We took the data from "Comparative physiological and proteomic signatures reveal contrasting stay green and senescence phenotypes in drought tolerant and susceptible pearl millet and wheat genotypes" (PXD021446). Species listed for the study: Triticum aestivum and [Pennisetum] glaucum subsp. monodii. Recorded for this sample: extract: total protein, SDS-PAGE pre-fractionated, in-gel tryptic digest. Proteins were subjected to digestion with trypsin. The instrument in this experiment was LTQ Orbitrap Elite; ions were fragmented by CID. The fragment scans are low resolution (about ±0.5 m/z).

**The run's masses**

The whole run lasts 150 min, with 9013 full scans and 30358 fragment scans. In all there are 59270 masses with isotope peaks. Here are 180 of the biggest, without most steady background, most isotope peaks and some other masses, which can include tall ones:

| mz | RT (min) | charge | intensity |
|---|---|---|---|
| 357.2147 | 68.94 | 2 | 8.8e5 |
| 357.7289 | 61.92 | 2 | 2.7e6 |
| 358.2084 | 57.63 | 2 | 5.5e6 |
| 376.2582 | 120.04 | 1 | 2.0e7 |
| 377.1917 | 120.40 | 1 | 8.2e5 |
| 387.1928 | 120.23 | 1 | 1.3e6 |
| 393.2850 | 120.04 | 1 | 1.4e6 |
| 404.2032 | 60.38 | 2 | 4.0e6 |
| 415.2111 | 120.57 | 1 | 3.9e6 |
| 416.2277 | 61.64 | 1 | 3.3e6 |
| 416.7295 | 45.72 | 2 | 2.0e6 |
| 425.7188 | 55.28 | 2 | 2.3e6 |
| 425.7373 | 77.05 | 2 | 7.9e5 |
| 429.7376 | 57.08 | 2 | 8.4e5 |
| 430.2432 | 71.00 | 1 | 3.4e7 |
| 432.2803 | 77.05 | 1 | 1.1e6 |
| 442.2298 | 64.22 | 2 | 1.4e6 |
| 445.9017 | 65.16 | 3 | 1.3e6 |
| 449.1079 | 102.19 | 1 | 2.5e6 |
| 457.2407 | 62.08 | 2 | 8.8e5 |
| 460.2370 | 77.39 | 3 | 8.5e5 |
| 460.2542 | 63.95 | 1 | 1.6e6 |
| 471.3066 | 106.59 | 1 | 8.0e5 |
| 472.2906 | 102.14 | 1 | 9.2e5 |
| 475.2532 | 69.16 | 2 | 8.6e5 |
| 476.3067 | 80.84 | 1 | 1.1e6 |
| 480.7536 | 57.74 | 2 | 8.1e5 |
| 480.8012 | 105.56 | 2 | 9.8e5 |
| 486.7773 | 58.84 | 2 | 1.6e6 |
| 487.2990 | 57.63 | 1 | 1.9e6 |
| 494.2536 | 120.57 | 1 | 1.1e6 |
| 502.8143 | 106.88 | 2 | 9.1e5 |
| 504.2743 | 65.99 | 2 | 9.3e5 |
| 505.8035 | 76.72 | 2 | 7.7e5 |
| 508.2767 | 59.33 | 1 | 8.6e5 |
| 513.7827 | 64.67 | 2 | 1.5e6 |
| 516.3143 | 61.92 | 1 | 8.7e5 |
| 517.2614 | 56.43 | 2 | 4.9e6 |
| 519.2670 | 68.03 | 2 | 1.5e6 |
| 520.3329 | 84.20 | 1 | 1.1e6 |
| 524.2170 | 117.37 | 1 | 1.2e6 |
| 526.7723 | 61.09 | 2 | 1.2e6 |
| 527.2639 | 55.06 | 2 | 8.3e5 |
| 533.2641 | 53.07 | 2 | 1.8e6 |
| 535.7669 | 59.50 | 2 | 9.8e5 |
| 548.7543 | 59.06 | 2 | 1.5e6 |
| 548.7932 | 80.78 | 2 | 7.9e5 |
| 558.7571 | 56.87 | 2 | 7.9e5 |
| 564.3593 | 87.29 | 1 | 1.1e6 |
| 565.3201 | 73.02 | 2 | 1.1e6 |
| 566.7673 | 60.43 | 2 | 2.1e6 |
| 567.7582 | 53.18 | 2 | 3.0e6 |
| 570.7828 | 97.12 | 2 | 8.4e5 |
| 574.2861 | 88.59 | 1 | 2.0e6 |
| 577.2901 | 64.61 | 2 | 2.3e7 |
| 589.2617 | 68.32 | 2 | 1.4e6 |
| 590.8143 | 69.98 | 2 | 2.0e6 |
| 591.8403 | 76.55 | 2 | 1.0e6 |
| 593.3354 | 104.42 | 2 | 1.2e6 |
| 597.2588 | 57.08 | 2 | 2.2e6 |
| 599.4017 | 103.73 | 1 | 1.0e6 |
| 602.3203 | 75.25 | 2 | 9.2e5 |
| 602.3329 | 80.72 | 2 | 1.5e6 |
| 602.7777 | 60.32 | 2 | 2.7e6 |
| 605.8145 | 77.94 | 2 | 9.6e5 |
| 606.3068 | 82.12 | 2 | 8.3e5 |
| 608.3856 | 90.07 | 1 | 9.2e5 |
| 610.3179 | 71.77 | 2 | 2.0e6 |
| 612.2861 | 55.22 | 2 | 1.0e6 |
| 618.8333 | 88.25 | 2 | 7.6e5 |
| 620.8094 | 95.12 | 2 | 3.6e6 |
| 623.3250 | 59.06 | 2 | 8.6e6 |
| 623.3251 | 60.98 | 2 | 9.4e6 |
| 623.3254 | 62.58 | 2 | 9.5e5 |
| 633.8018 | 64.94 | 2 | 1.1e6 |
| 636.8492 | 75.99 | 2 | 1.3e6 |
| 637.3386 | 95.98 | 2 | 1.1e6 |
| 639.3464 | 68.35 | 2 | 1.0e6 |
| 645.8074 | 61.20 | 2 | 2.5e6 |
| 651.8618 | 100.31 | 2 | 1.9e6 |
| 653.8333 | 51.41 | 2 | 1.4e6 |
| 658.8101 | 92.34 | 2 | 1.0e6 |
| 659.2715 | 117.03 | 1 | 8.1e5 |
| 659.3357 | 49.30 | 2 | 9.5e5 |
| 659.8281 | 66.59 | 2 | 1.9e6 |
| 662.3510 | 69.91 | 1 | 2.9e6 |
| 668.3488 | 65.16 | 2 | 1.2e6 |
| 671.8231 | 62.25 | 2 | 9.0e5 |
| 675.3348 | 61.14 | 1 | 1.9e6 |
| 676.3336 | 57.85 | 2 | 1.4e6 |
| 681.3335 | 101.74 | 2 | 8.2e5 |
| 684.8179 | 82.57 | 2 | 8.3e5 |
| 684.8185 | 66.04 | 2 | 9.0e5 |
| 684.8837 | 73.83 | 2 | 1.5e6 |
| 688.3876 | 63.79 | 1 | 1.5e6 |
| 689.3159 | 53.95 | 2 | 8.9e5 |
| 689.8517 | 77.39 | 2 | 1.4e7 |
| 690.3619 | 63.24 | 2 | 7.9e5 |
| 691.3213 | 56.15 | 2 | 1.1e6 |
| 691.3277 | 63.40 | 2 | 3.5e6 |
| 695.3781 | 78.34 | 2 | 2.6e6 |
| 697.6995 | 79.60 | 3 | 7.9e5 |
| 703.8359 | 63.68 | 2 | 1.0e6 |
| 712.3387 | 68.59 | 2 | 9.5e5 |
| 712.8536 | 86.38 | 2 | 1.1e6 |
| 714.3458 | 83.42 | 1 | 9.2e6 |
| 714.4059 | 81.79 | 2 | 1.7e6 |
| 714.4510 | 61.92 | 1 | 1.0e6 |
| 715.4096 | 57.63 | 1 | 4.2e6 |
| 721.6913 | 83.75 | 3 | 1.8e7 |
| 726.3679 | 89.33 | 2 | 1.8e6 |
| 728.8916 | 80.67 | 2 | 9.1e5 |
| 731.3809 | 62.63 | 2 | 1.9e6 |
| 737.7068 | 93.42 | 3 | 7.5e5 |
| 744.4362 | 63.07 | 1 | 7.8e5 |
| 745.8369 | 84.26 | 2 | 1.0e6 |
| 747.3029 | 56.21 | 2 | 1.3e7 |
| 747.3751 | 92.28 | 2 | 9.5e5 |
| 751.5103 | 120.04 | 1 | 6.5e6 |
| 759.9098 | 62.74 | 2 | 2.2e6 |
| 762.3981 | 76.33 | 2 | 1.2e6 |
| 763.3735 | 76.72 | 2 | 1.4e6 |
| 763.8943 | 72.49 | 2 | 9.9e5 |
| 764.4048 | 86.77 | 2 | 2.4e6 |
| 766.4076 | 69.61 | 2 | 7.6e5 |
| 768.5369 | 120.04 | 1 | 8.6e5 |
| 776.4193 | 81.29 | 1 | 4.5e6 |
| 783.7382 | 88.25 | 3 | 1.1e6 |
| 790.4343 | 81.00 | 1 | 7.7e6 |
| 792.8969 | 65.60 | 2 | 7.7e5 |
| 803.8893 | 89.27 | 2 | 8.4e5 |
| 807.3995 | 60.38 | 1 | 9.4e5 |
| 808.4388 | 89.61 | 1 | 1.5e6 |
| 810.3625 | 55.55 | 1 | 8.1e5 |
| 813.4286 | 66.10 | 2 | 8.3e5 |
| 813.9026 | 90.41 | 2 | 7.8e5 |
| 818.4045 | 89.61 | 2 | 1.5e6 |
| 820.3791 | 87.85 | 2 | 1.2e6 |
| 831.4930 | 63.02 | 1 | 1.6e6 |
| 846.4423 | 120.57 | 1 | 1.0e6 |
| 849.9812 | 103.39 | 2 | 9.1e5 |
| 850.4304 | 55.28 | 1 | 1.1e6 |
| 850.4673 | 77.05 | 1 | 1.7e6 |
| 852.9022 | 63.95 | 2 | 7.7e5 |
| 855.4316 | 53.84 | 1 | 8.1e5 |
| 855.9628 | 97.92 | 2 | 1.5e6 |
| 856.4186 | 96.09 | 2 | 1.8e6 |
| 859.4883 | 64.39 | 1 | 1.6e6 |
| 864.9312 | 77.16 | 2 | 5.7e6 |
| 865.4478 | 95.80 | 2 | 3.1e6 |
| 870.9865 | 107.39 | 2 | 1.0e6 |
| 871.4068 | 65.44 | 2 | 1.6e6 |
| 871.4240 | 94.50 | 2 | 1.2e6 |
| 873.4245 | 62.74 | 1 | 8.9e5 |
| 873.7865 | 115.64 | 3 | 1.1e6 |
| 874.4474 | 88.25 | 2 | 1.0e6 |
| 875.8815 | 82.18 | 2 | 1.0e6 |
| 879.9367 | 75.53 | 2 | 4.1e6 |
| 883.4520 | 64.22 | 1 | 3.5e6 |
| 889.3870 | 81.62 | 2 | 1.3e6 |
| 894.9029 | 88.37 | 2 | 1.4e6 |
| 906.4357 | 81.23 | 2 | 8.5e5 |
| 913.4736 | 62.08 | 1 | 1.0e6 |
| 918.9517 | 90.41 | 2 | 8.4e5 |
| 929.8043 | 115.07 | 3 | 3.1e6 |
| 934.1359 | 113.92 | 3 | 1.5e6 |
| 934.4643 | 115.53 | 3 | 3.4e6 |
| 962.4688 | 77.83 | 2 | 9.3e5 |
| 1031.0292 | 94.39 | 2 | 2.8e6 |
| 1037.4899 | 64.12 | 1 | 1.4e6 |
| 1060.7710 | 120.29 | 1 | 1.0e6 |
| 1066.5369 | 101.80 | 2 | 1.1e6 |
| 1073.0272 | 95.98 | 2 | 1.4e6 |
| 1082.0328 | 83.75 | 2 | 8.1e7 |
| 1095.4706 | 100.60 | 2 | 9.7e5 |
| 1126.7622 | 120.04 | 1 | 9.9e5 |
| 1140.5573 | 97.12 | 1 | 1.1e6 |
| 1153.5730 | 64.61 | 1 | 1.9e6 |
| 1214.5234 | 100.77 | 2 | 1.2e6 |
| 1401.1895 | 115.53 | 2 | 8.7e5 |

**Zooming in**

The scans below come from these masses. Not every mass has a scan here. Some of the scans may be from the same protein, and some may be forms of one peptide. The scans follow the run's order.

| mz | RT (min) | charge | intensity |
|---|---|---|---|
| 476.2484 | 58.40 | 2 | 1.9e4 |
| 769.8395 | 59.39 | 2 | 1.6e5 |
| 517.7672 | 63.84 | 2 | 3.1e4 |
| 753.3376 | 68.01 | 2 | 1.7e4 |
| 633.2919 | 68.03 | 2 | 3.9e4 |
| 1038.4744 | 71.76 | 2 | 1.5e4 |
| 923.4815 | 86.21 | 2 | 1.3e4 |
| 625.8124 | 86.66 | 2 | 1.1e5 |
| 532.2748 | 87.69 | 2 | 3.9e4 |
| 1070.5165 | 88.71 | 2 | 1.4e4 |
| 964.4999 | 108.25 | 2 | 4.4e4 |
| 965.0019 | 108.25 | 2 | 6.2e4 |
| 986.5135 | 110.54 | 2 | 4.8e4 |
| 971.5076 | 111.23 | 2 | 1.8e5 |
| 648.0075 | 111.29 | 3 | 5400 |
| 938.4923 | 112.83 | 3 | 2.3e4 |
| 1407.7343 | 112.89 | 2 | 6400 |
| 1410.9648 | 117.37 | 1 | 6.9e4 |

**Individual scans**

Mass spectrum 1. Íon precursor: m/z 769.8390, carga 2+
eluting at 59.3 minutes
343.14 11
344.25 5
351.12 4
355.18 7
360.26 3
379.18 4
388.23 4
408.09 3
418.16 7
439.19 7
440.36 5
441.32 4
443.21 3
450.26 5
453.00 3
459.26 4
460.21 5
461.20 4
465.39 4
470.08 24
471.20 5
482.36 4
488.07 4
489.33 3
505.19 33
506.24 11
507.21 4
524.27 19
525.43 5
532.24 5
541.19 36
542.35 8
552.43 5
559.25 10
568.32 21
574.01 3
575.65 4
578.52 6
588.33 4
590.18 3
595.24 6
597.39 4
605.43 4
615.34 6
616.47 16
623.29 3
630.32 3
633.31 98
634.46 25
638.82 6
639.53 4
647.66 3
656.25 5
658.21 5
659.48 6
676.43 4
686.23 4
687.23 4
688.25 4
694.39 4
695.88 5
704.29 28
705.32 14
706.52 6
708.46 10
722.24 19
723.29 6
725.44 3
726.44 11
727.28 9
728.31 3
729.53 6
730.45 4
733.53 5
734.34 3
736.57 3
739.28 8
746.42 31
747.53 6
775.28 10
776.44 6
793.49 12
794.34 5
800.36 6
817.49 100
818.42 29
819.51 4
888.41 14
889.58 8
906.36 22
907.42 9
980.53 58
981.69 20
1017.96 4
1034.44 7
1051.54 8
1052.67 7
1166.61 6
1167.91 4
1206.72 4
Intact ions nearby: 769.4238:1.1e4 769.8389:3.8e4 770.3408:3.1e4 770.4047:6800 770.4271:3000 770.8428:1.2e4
Best candidate: EDQDAYAIQSNER 99%
Source protein: Acetyl-CoA C-acetyltransferase (LOC123120873, A0A3B6MNW7, Triticum aestivum)
Assignments: b3-H2O+ = 355.18 | y3+ = 418.16 | a4+ = 460.21 | b4-H2O+ = 470.08 | y4+ = 505.19 | y4+ 13C = 506.24 | b5-H2O+ = 541.19 | b5+ = 559.25 | y5-H2O+ = 615.34 | y5+ = 633.31 | y5+ 13C = 634.46 | b6-H2O+ = 704.29 | b6-H2O+ 13C = 705.32 | b6+ = 722.24 | b6+ 13C = 723.29 | y6+ = 746.42 | y6+ 13C = 747.53 | b7-H2O+ = 775.28 | b7-H2O+ 13C = 776.44 | y7+ = 817.49 | y7+ 13C = 818.42 | b8-H2O+ = 888.41 | b8-H2O+ 13C = 889.58 | b8+ = 906.36 | b8+ 13C = 907.42 | y8+ = 980.53 | y8+ 13C = 981.69 | b9+ = 1034.44 | y9+ = 1051.54 | y10+ = 1166.61

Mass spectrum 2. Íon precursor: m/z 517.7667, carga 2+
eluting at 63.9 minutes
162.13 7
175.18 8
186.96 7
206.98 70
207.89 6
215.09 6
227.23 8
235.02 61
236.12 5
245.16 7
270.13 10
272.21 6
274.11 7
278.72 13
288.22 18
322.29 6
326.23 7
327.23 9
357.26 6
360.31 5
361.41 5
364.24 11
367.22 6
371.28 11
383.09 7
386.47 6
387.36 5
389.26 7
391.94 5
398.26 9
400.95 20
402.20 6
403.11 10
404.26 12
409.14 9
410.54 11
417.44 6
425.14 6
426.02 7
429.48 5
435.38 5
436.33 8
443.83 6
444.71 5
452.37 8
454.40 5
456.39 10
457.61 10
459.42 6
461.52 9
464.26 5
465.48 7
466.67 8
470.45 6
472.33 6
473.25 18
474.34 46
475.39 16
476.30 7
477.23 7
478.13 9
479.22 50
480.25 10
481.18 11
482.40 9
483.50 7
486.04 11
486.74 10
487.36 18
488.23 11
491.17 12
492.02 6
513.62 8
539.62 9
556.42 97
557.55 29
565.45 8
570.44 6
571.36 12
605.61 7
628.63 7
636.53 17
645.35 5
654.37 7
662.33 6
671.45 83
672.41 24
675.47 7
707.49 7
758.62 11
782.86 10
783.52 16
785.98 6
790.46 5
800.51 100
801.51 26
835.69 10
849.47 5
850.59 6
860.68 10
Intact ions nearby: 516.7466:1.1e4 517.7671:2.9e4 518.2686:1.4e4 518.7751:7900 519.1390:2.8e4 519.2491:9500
Best candidate: SFEDPK(carb)LR 85%
Source protein: Proton pump-interactor 1 (A0A3B6MQZ0, Triticum aestivum)
Assignments: y1+ = 175.18 | b2+ = 235.02 | y4++ = 278.72 | y2+ = 288.22 | b3+ = 364.24 | y6++ = 400.95 | y3+ = 459.42 | y7++ = 474.34 | b4+ = 479.22 | b4+ 13C = 480.25 | y4+ = 556.42 | y4+ 13C = 557.55 | y5-NH3+ = 654.37 | y5+ = 671.45 | y5+ 13C = 672.41 | y6+ = 800.51 | y6+ 13C = 801.51

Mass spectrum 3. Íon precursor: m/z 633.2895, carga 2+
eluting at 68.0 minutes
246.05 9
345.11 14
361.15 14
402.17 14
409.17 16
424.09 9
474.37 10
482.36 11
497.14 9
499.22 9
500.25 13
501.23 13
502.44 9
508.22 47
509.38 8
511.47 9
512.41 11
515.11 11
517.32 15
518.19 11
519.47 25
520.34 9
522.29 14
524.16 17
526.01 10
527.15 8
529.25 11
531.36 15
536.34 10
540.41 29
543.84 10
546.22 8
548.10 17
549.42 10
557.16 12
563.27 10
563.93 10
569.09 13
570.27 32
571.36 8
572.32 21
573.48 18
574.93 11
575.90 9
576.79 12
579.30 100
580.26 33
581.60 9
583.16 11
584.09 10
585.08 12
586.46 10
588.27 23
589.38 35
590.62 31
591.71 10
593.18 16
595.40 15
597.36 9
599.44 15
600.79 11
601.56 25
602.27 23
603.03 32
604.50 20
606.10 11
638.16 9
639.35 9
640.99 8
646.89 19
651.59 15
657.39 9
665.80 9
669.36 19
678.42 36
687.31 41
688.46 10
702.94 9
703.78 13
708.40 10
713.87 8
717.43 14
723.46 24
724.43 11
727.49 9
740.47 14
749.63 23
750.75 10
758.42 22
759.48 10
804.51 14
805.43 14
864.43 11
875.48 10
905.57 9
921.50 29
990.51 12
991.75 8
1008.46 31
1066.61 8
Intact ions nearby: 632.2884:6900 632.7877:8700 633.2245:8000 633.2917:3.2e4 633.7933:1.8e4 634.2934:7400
Best candidate: DAASGDAVAFDAR 99%
Source protein: Glutathione hydrolase (LOC123068645, A0A3B6FGR2, Triticum aestivum)
Assignments: b4+ = 345.11 | y3+ = 361.15 | b5+ = 402.17 | b6-H2O+ = 499.22 | y4+ = 508.22 | y4+ 13C = 509.38 | b6+ = 517.32 | b7-H2O+ = 570.27 | b7-H2O+ 13C = 571.36 | y5+ = 579.30 | y5+ 13C = 580.26 | b7+ = 588.27 | b8-H2O+ = 669.36 | y6+ = 678.42 | b8+ = 687.31 | b8+ 13C = 688.46 | b9+ = 758.42 | b9+ 13C = 759.48 | y8+ = 864.43 | y9+ = 921.50 | y10-H2O+ = 990.51 | y10+ = 1008.46

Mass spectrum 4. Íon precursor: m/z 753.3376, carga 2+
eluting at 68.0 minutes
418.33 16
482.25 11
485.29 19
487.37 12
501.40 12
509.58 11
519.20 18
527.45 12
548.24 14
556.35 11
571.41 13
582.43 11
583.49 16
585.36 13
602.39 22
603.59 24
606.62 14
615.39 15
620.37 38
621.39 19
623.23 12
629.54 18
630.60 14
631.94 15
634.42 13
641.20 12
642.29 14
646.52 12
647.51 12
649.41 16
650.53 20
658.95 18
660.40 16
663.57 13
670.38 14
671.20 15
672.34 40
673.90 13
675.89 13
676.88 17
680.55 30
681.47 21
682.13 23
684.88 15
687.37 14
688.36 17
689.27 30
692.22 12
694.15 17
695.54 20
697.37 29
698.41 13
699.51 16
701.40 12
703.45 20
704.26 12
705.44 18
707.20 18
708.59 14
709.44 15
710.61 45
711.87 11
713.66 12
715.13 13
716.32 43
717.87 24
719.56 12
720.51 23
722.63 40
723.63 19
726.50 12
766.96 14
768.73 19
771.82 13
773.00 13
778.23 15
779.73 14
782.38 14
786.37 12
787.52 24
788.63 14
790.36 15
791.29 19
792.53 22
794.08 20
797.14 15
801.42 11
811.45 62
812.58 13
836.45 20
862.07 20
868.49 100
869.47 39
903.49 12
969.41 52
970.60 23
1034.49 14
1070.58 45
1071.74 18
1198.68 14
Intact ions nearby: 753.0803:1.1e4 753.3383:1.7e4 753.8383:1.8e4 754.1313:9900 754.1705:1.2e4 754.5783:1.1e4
Best candidate: GSYGATTGGGPDYFR 99%
Source protein: Late embryogenesis abundant protein LEA-2 subgroup domain-containing protein (CAMPLR22A2D_LOCUS5850, A0A9R1F106, Triticum aestivum)
Assignments: b5-H2O+ = 418.33 | y3+ = 485.29 | b6-H2O+ = 519.20 | b7-H2O+ = 620.37 | b7-H2O+ 13C = 621.39 | y5+ = 697.37 | y5+ 13C = 698.41 | y7+ = 811.45 | y7+ 13C = 812.58 | y8+ = 868.49 | y8+ 13C = 869.47 | y9+ = 969.41 | y9+ 13C = 970.60 | y10+ = 1070.58 | y10+ 13C = 1071.74 | y12+ = 1198.68

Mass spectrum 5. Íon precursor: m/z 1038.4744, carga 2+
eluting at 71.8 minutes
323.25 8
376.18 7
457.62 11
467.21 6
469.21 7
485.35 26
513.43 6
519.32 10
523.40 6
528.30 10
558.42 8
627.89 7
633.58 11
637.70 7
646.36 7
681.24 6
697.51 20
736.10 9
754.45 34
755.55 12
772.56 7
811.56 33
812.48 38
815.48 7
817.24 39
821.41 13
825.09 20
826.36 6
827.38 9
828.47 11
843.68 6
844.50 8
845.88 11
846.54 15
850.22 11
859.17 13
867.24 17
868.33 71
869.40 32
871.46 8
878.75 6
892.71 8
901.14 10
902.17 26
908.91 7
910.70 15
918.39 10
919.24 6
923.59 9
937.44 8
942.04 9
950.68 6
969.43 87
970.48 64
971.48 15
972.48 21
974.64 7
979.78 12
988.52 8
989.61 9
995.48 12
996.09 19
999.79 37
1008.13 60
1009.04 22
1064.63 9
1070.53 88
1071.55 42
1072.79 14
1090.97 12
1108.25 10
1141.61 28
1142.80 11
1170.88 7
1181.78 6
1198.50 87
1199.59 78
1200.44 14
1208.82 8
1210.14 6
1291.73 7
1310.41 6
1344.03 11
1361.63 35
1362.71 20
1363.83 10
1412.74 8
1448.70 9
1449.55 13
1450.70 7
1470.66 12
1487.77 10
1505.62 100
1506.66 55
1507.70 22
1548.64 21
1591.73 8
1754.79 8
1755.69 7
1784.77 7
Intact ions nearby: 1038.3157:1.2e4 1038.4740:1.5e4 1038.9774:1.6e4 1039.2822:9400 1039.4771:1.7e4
Best candidate: no peptide assigned

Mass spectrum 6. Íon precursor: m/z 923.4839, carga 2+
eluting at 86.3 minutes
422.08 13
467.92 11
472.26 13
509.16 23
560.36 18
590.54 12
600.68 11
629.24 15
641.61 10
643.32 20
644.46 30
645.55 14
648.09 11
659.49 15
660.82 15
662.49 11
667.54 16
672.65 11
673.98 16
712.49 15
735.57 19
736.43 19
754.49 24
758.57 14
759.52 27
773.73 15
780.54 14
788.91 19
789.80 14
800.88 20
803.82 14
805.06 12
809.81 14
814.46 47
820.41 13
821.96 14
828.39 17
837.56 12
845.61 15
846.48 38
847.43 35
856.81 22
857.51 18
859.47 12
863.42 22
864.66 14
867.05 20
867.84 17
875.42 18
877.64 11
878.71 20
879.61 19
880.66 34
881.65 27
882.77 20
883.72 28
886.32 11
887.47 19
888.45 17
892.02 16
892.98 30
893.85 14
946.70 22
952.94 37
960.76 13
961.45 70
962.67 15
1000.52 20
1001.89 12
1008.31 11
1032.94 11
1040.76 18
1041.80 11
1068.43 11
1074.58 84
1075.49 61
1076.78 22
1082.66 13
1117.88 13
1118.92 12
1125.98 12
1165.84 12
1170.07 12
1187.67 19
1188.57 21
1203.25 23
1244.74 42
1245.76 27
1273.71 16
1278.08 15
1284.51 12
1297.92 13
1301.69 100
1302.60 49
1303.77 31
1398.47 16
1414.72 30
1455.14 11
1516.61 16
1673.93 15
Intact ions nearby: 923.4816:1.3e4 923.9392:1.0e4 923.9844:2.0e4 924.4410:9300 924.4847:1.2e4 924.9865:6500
Best candidate: VGSSTIGGIIDSDGEVLAR 99%
Source protein: sphingosine kinase (CAMPLR22A2D_LOCUS1945, A0A9R1JFR3, Triticum aestivum)
Assignments: y6+ = 644.46 | y6+ 13C = 645.55 | b8+ = 659.49 | b9-H2O+ = 754.49 | y15++ = 758.57 | y7+ = 759.52 | y17++ = 845.61 | y8+ = 846.48 | y9+ = 961.45 | b11+ = 1000.52 | y10+ = 1074.58 | y10+ 13C = 1075.49 | y11+ = 1187.67 | y12+ = 1244.74 | y12+ 13C = 1245.76 | y13+ = 1301.69 | y13+ 13C = 1302.60 | y14+ = 1414.72

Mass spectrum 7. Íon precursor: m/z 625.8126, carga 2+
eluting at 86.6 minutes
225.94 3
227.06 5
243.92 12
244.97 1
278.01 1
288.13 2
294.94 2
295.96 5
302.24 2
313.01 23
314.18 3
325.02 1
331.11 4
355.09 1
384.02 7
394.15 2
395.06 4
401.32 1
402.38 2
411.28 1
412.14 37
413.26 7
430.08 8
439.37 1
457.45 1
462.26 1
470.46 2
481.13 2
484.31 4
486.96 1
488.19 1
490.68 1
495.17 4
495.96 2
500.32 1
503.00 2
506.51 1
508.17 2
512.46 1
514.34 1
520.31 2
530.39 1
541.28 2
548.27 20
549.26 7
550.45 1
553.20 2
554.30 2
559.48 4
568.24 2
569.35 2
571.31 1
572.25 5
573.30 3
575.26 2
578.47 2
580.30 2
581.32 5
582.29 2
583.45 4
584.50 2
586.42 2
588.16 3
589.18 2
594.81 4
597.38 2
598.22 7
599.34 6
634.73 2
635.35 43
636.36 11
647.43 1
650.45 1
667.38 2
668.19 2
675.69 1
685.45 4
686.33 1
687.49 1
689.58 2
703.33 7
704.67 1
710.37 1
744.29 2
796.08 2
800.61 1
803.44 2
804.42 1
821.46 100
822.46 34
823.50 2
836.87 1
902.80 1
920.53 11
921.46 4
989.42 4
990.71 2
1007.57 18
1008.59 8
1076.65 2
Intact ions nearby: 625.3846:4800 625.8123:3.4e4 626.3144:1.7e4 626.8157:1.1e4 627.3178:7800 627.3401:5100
Best candidate: DQSVWSPYLR 99%
Source protein: Late embryogenesis abundant protein LEA-2 subgroup domain-containing protein (CAMPLR22A2D_LOCUS5850, A0A9R1F106, Triticum aestivum)
Assignments: b2-NH3+ = 227.06 | b2+ = 243.92 | y2+ = 288.13 | b3-H2O+ = 313.01 | b3+ = 331.11 | b4-H2O+ = 412.14 | y4+ = 548.27 | y4+ 13C = 549.26 | b5-H2O+ = 598.22 | y5+ = 635.35 | y5+ 13C = 636.36 | b6+ = 703.33 | y6-H2O+ = 803.44 | y6+ = 821.46 | y6+ 13C = 822.46 | y7+ = 920.53 | y7+ 13C = 921.46 | y8-H2O+ = 989.42 | y8+ = 1007.57 | y8+ 13C = 1008.59

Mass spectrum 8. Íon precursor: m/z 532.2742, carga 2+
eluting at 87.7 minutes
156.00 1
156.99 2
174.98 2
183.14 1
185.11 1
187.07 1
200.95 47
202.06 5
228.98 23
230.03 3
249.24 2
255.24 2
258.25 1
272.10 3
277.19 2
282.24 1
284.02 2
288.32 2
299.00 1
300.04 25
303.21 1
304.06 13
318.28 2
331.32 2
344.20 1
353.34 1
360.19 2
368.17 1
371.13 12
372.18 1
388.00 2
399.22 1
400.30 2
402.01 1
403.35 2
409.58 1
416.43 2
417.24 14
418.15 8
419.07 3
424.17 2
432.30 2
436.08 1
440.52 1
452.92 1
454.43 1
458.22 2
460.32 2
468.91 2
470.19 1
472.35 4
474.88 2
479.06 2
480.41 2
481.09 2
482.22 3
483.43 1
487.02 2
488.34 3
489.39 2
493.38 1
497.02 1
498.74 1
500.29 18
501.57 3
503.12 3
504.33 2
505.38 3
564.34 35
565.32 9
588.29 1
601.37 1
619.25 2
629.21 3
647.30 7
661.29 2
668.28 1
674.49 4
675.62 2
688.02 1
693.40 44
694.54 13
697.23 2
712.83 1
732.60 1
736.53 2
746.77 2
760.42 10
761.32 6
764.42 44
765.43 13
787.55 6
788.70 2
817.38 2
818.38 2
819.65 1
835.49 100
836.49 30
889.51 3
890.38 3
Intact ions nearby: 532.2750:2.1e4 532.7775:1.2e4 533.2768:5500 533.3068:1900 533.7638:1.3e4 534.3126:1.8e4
Best candidate: DIAAEFLER 99%
Source protein: Mitochondrial import inner membrane translocase subunit TIM50 (A0A3B6ELD8, Triticum aestivum)
Assignments: a2+ = 200.95 | b2+ = 228.98 | a3+ = 272.10 | b3+ = 300.04 | y2+ = 304.06 | b4+ = 371.13 | b4+ 13C = 372.18 | y3+ = 417.24 | a5+ = 472.35 | b5-H2O+ = 482.22 | b5+ = 500.29 | y4+ = 564.34 | y4+ 13C = 565.32 | b6-H2O+ = 629.21 | b6+ = 647.30 | y5+ = 693.40 | y5+ 13C = 694.54 | b7+ = 760.42 | b7+ 13C = 761.32 | y6+ = 764.42 | y6+ 13C = 765.43 | y7-NH3+ = 818.38 | y7+ = 835.49 | y7+ 13C = 836.49 | b8+ = 889.51

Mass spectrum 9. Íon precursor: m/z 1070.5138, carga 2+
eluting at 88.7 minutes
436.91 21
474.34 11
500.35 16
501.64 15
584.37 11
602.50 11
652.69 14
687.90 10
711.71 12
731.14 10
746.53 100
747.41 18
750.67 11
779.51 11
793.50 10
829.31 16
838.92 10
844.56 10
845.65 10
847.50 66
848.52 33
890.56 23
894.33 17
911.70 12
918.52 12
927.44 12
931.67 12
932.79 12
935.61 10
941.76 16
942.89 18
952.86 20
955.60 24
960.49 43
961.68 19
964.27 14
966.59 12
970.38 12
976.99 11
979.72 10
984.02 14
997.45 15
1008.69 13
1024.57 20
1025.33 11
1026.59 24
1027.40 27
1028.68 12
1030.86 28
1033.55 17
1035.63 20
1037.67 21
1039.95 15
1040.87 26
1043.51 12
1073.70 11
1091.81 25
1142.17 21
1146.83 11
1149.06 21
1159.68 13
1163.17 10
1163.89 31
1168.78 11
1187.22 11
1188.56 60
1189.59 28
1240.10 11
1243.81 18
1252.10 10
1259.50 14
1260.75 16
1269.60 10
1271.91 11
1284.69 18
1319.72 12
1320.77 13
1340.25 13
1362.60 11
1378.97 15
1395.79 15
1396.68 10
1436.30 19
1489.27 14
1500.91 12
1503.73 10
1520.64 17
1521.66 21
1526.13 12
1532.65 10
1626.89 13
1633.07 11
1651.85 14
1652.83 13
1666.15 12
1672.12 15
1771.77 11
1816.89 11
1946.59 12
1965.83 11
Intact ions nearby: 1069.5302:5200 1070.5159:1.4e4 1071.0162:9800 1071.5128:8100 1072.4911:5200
Best candidate: none found

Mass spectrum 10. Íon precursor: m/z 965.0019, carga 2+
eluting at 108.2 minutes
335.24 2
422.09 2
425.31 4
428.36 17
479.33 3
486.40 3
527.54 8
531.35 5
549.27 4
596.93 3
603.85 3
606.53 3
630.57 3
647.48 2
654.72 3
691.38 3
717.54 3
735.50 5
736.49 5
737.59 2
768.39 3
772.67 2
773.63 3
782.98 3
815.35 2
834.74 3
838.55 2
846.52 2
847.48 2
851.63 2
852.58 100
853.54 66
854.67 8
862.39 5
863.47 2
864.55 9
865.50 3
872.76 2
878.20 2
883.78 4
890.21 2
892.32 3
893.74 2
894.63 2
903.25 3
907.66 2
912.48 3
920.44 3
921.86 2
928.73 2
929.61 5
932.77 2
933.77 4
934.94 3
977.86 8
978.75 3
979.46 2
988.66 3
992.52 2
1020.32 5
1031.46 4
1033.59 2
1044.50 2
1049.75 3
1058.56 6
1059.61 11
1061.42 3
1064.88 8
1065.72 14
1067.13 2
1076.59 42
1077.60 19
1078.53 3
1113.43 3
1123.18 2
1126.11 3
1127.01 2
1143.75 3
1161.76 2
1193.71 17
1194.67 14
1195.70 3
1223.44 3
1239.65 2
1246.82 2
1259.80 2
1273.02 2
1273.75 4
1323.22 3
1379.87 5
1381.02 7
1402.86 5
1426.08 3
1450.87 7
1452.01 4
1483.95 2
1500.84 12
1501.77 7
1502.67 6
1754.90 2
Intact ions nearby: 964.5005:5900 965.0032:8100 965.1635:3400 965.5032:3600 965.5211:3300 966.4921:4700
Best candidate: DSGAFAWEIVPVEVPVGR via the M+1 peak 99%
Source protein: a variant or close relative of Acetyl-CoA C-acetyltransferase (LOC123120873, A0A3B6MNW7, Triticum aestivum)
Assignments: y4+ = 428.36 | y5+ = 527.54 | b6-H2O+ = 531.35 | b6+ = 549.27 | b7+ = 735.50 | b8-H2O+ = 846.52 | y8+ = 852.58 | y8+ 13C = 853.54 | b8+ = 864.55 | b8+ 13C = 865.50 | b10-H2O+ = 1058.56 | b10-NH3+ = 1059.61 | y10+ = 1064.88 | b10+ = 1076.59 | b10+ 13C = 1077.60 | y11+ = 1193.71 | y11+ 13C = 1194.67 | y12+ = 1379.87 | y13+ = 1450.87 | y13+ 13C = 1452.01 | b14+ = 1500.84 | b14+ 13C = 1501.77

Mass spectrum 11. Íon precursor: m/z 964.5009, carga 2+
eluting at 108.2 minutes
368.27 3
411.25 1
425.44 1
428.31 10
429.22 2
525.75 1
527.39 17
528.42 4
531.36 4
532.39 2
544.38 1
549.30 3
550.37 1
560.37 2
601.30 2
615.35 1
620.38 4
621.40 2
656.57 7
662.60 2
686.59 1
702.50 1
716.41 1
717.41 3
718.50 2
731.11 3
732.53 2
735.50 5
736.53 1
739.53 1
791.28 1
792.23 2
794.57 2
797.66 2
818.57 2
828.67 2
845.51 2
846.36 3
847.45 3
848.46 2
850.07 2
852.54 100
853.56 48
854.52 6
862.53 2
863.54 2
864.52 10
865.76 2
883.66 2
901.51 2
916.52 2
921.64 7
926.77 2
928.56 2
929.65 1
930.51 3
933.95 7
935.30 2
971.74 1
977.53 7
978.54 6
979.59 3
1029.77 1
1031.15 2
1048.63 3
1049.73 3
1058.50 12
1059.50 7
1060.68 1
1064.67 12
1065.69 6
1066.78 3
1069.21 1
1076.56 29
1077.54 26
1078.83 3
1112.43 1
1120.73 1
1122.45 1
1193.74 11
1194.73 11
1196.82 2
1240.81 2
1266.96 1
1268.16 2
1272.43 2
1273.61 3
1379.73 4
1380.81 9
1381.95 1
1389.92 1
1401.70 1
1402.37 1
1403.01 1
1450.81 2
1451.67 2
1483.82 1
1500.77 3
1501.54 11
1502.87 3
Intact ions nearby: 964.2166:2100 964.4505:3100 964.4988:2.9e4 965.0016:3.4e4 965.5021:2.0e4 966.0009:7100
Best candidate: DSGAFAWEIVPVEVPVGR 99%
Source protein: a variant or close relative of Acetyl-CoA C-acetyltransferase (LOC123120873, A0A3B6MNW7, Triticum aestivum)
Assignments: y4+ = 428.31 | y4+ 13C = 429.22 | y5+ = 527.39 | y5+ 13C = 528.42 | b6-H2O+ = 531.36 | b6-H2O+ 13C = 532.39 | b6+ = 549.30 | y6+ = 656.57 | b7-H2O+ = 717.41 | b7-H2O+ 13C = 718.50 | b7+ = 735.50 | b7+ 13C = 736.53 | b8-H2O+ = 846.36 | y8+ = 852.54 | y8+ 13C = 853.56 | y16++ = 863.54 | b8+ = 864.52 | b9+ = 977.53 | a10+ = 1048.63 | b10-H2O+ = 1058.50 | b10-H2O+ 13C = 1059.50 | y10+ = 1064.67 | y10+ 13C = 1065.69 | b10+ = 1076.56 | y11+ = 1193.74 | y12+ = 1379.73 | y13+ = 1450.81 | y13+ 13C = 1451.67 | b14+ = 1500.77

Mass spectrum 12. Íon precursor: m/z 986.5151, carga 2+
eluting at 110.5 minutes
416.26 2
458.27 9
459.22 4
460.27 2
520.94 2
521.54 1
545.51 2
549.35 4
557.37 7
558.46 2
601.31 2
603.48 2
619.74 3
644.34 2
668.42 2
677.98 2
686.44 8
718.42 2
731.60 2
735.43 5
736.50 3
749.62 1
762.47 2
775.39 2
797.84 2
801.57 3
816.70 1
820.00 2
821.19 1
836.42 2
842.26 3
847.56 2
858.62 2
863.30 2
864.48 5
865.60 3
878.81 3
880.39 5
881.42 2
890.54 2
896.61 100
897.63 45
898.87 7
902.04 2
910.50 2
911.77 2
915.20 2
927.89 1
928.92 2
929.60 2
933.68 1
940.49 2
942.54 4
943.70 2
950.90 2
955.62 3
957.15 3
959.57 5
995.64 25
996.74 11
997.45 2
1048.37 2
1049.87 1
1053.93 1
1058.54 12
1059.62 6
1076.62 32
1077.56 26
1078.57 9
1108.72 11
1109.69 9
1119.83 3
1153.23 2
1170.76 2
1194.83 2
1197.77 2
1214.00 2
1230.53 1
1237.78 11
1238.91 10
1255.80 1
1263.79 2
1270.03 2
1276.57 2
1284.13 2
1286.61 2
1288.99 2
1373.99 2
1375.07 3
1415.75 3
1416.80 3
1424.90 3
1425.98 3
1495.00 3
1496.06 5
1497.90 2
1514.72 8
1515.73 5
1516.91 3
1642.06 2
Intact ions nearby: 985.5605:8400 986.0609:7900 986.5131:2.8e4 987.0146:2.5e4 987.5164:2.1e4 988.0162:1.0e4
Best candidate: DSGAFAWEIVPIEVPVSR 99%
Source protein: a variant or close relative of Acetyl-CoA C-acetyltransferase (LOC123120873, A0A3B6MNW7, Triticum aestivum)
Assignments: y4+ = 458.27 | b6+ = 549.35 | y5+ = 557.37 | y5+ 13C = 558.46 | y6+ = 686.44 | b7+ = 735.43 | b8+ = 864.48 | b8+ 13C = 865.60 | y8+ = 896.61 | y8+ 13C = 897.63 | b9-H2O+ = 959.57 | y9+ = 995.64 | y9+ 13C = 996.74 | b10-H2O+ = 1058.54 | b10-H2O+ 13C = 1059.62 | b10+ = 1076.62 | b10+ 13C = 1077.56 | y10+ = 1108.72 | y10+ 13C = 1109.69 | y11+ = 1237.78 | y11+ 13C = 1238.91 | b12+ = 1286.61 | b13+ = 1415.75 | b13+ 13C = 1416.80 | y13+ = 1495.00 | b14+ = 1514.72 | b14+ 13C = 1515.73 | y14+ = 1642.06

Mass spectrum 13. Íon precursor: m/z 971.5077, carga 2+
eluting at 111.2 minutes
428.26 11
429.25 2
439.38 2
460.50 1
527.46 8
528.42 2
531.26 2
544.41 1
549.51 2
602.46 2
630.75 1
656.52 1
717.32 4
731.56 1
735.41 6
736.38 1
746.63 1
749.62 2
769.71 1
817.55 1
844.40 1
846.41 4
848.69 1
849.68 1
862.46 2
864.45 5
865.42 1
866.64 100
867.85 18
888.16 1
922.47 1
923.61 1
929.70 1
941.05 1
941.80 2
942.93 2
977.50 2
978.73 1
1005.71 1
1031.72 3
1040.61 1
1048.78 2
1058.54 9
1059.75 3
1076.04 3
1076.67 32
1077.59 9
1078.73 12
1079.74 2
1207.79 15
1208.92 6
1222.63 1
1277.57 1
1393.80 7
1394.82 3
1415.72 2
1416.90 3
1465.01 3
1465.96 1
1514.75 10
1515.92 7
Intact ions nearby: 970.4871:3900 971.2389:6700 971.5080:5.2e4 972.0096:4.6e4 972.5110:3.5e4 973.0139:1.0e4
Best candidate: DSGAFAWEIVPIEVPVGR 99%
Source protein: Acetyl-CoA C-acetyltransferase (LOC123120873, A0A3B6MNW7, Triticum aestivum)
Assignments: y4+ = 428.26 | y4+ 13C = 429.25 | y5+ = 527.46 | y5+ 13C = 528.42 | b6+ = 549.51 | b7-H2O+ = 717.32 | b7+ = 735.41 | b7+ 13C = 736.38 | b8-H2O+ = 846.41 | b8+ = 864.45 | b8+ 13C = 865.42 | y8+ = 866.64 | b9+ = 977.50 | b10-H2O+ = 1058.54 | b10+ = 1076.67 | b10+ 13C = 1077.59 | y10+ = 1078.73 | y10+ 13C = 1079.74 | y11+ = 1207.79 | y11+ 13C = 1208.92 | y12+ = 1393.80 | y12+ 13C = 1394.82 | y13+ = 1465.01 | y13+ 13C = 1465.96 | b14+ = 1514.75 | b14+ 13C = 1515.92

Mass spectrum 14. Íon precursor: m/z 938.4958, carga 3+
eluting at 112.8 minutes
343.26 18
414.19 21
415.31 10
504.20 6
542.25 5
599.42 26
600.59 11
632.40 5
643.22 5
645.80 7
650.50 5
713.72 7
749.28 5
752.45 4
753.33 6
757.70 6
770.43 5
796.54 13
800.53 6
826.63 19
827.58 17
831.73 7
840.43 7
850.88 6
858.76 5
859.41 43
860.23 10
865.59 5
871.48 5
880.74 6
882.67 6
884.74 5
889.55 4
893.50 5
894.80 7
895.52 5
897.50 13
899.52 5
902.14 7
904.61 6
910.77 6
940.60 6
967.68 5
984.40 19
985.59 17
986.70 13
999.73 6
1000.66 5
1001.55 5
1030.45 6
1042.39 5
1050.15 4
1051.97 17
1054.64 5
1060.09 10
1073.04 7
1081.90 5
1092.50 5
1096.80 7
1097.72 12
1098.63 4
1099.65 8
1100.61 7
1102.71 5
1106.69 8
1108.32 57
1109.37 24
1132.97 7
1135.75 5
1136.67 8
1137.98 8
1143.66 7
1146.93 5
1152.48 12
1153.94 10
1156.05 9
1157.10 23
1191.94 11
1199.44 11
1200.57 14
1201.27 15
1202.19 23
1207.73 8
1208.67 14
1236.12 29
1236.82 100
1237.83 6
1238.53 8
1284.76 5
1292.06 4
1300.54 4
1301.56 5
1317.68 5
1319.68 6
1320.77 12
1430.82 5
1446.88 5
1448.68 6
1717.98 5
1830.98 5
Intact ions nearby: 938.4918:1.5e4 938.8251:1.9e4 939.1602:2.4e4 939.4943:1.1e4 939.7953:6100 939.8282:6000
Best candidate: ANVDPSLVQEVFFGNVLSANLGQAPAR 99%
Source protein: Acetyl-CoA C-acetyltransferase (LOC123120873, A0A3B6MNW7, Triticum aestivum)
Assignments: y3+ = 343.26 | y4+ = 414.19 | y5+ = 542.25 | y6+ = 599.42 | y6+ 13C = 600.59 | b14++ = 752.45 | b8+ = 796.54 | y8+ = 826.63 | y16++ = 831.73 | b16++ = 859.41 | y9+ = 897.50 | y10+ = 984.40 | b20++ = 1051.97 | y11+ = 1097.72 | y11+ 13C = 1098.63 | y21-H2O++ = 1106.69 | b21++ = 1108.32 | b22++ = 1136.67 | b11+ = 1152.48 | b23-H2O++ = 1191.94 | b23++ = 1200.57 | y23++ = 1207.73 | b24++ = 1236.12 | b25++ = 1284.76 | b13+ = 1446.88

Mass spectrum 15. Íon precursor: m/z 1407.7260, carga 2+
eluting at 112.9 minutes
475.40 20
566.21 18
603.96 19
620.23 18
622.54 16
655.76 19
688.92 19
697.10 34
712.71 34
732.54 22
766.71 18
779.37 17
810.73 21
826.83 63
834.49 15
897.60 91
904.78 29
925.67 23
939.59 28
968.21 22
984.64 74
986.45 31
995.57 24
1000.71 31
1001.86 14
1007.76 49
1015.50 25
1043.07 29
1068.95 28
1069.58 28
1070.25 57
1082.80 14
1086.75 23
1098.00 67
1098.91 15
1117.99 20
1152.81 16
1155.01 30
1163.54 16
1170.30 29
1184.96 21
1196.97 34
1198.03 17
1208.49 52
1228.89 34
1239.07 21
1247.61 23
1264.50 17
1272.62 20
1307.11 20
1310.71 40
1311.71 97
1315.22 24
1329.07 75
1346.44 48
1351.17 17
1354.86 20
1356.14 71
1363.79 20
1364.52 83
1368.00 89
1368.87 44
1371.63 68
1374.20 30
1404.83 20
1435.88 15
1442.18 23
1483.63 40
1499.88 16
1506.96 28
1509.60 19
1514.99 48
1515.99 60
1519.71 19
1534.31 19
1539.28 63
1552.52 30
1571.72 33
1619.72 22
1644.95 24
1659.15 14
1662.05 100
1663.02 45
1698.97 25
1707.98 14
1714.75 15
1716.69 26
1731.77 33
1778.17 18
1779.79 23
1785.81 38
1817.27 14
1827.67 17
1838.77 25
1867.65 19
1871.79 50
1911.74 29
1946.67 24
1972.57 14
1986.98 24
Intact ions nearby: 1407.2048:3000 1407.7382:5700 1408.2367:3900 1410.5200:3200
Relative to scan 14, the neutral mass is about 0.97 Da heavier. The peaks in common include that scan's b11+, y8+, y9+, y10+ and y11+.
Best candidate: ANVDPSLVQEVFFGN(deam)VLSANLGQAPAR 70%; or ANVDPSLVQ(deam)EVFFGNVLSANLGQAPAR 10%; or ANVDPSLVQEVFFGNVLSANLGQAPAR via the M+1 peak 10%
Source protein: Acetyl-CoA C-acetyltransferase (LOC123120873, A0A3B6MNW7, Triticum aestivum)
Assignments for the first candidate: y7+ = 712.71 | y8+ = 826.83 | y9+ = 897.60 | y10+ = 984.64 | y11+ = 1098.00 | y11+ 13C = 1098.91 | b11+ = 1152.81 | y12+ = 1196.97 | y12+ 13C = 1198.03 | y23++ = 1208.49 | y13+ = 1311.71 | y14+ = 1368.87 | y15+ = 1515.99 | y16-H2O+ = 1644.95 | y16+ = 1663.02

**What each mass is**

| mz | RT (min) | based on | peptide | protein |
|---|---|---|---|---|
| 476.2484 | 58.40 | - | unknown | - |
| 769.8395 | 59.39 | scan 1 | EDQDAYAIQSNER | Acetyl-CoA C-acetyltransferase (A0A3B6MNW7) |
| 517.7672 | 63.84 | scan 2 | SFEDPK(carb)LR | Proton pump-interactor 1 (A0A3B6MQZ0) |
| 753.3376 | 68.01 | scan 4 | GSYGATTGGGPDYFR | Late embryogenesis abundant protein LEA-2 subgroup domain-containing protein (A0A9R1F106) |
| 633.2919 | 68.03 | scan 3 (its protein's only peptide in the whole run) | DAASGDAVAFDAR | Glutathione hydrolase (A0A3B6FGR2) (rests on one peptide) |
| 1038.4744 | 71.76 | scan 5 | unknown | - |
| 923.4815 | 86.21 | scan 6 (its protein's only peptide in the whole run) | VGSSTIGGIIDSDGEVLAR | sphingosine kinase (A0A9R1JFR3) (rests on one peptide) |
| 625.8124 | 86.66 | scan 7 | DQSVWSPYLR | Late embryogenesis abundant protein LEA-2 subgroup domain-containing protein (A0A9R1F106) |
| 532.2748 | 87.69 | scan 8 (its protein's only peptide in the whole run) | DIAAEFLER | Mitochondrial import inner membrane translocase subunit TIM50 (A0A3B6ELD8) (rests on one peptide) |
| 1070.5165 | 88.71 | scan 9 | unknown | - |
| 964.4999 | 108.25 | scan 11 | DSGAFAWEIVPVEVPVGR | a variant or close relative of Acetyl-CoA C-acetyltransferase (A0A3B6MNW7) |
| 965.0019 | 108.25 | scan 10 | DSGAFAWEIVPVEVPVGR via the M+1 peak | a variant or close relative of Acetyl-CoA C-acetyltransferase (A0A3B6MNW7) |
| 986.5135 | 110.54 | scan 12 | DSGAFAWEIVPIEVPVSR | a variant or close relative of Acetyl-CoA C-acetyltransferase (A0A3B6MNW7) |
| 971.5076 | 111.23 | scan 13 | DSGAFAWEIVPIEVPVGR | Acetyl-CoA C-acetyltransferase (A0A3B6MNW7) |
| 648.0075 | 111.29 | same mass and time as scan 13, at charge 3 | DSGAFAWEIVPIEVPVGR | Acetyl-CoA C-acetyltransferase (A0A3B6MNW7) |
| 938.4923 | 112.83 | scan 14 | ANVDPSLVQEVFFGNVLSANLGQAPAR | Acetyl-CoA C-acetyltransferase (A0A3B6MNW7) |
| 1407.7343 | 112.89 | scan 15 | ANVDPSLVQEVFFGN(deam)VLSANLGQAPAR (uncertain) | Acetyl-CoA C-acetyltransferase (A0A3B6MNW7) |
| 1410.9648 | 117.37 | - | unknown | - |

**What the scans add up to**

- Scans 1, 10, 11, 12, 13, 14 and 15: 5 peptides of Acetyl-CoA C-acetyltransferase (LOC123120873, A0A3B6MNW7, Triticum aestivum) or of its close relatives.
- Scans 4 and 7: 2 peptides of Late embryogenesis abundant protein LEA-2 subgroup domain-containing protein (CAMPLR22A2D_LOCUS5850, A0A9R1F106, Triticum aestivum). These scans cover residues 124-133 and 196-210 of its 221 residues.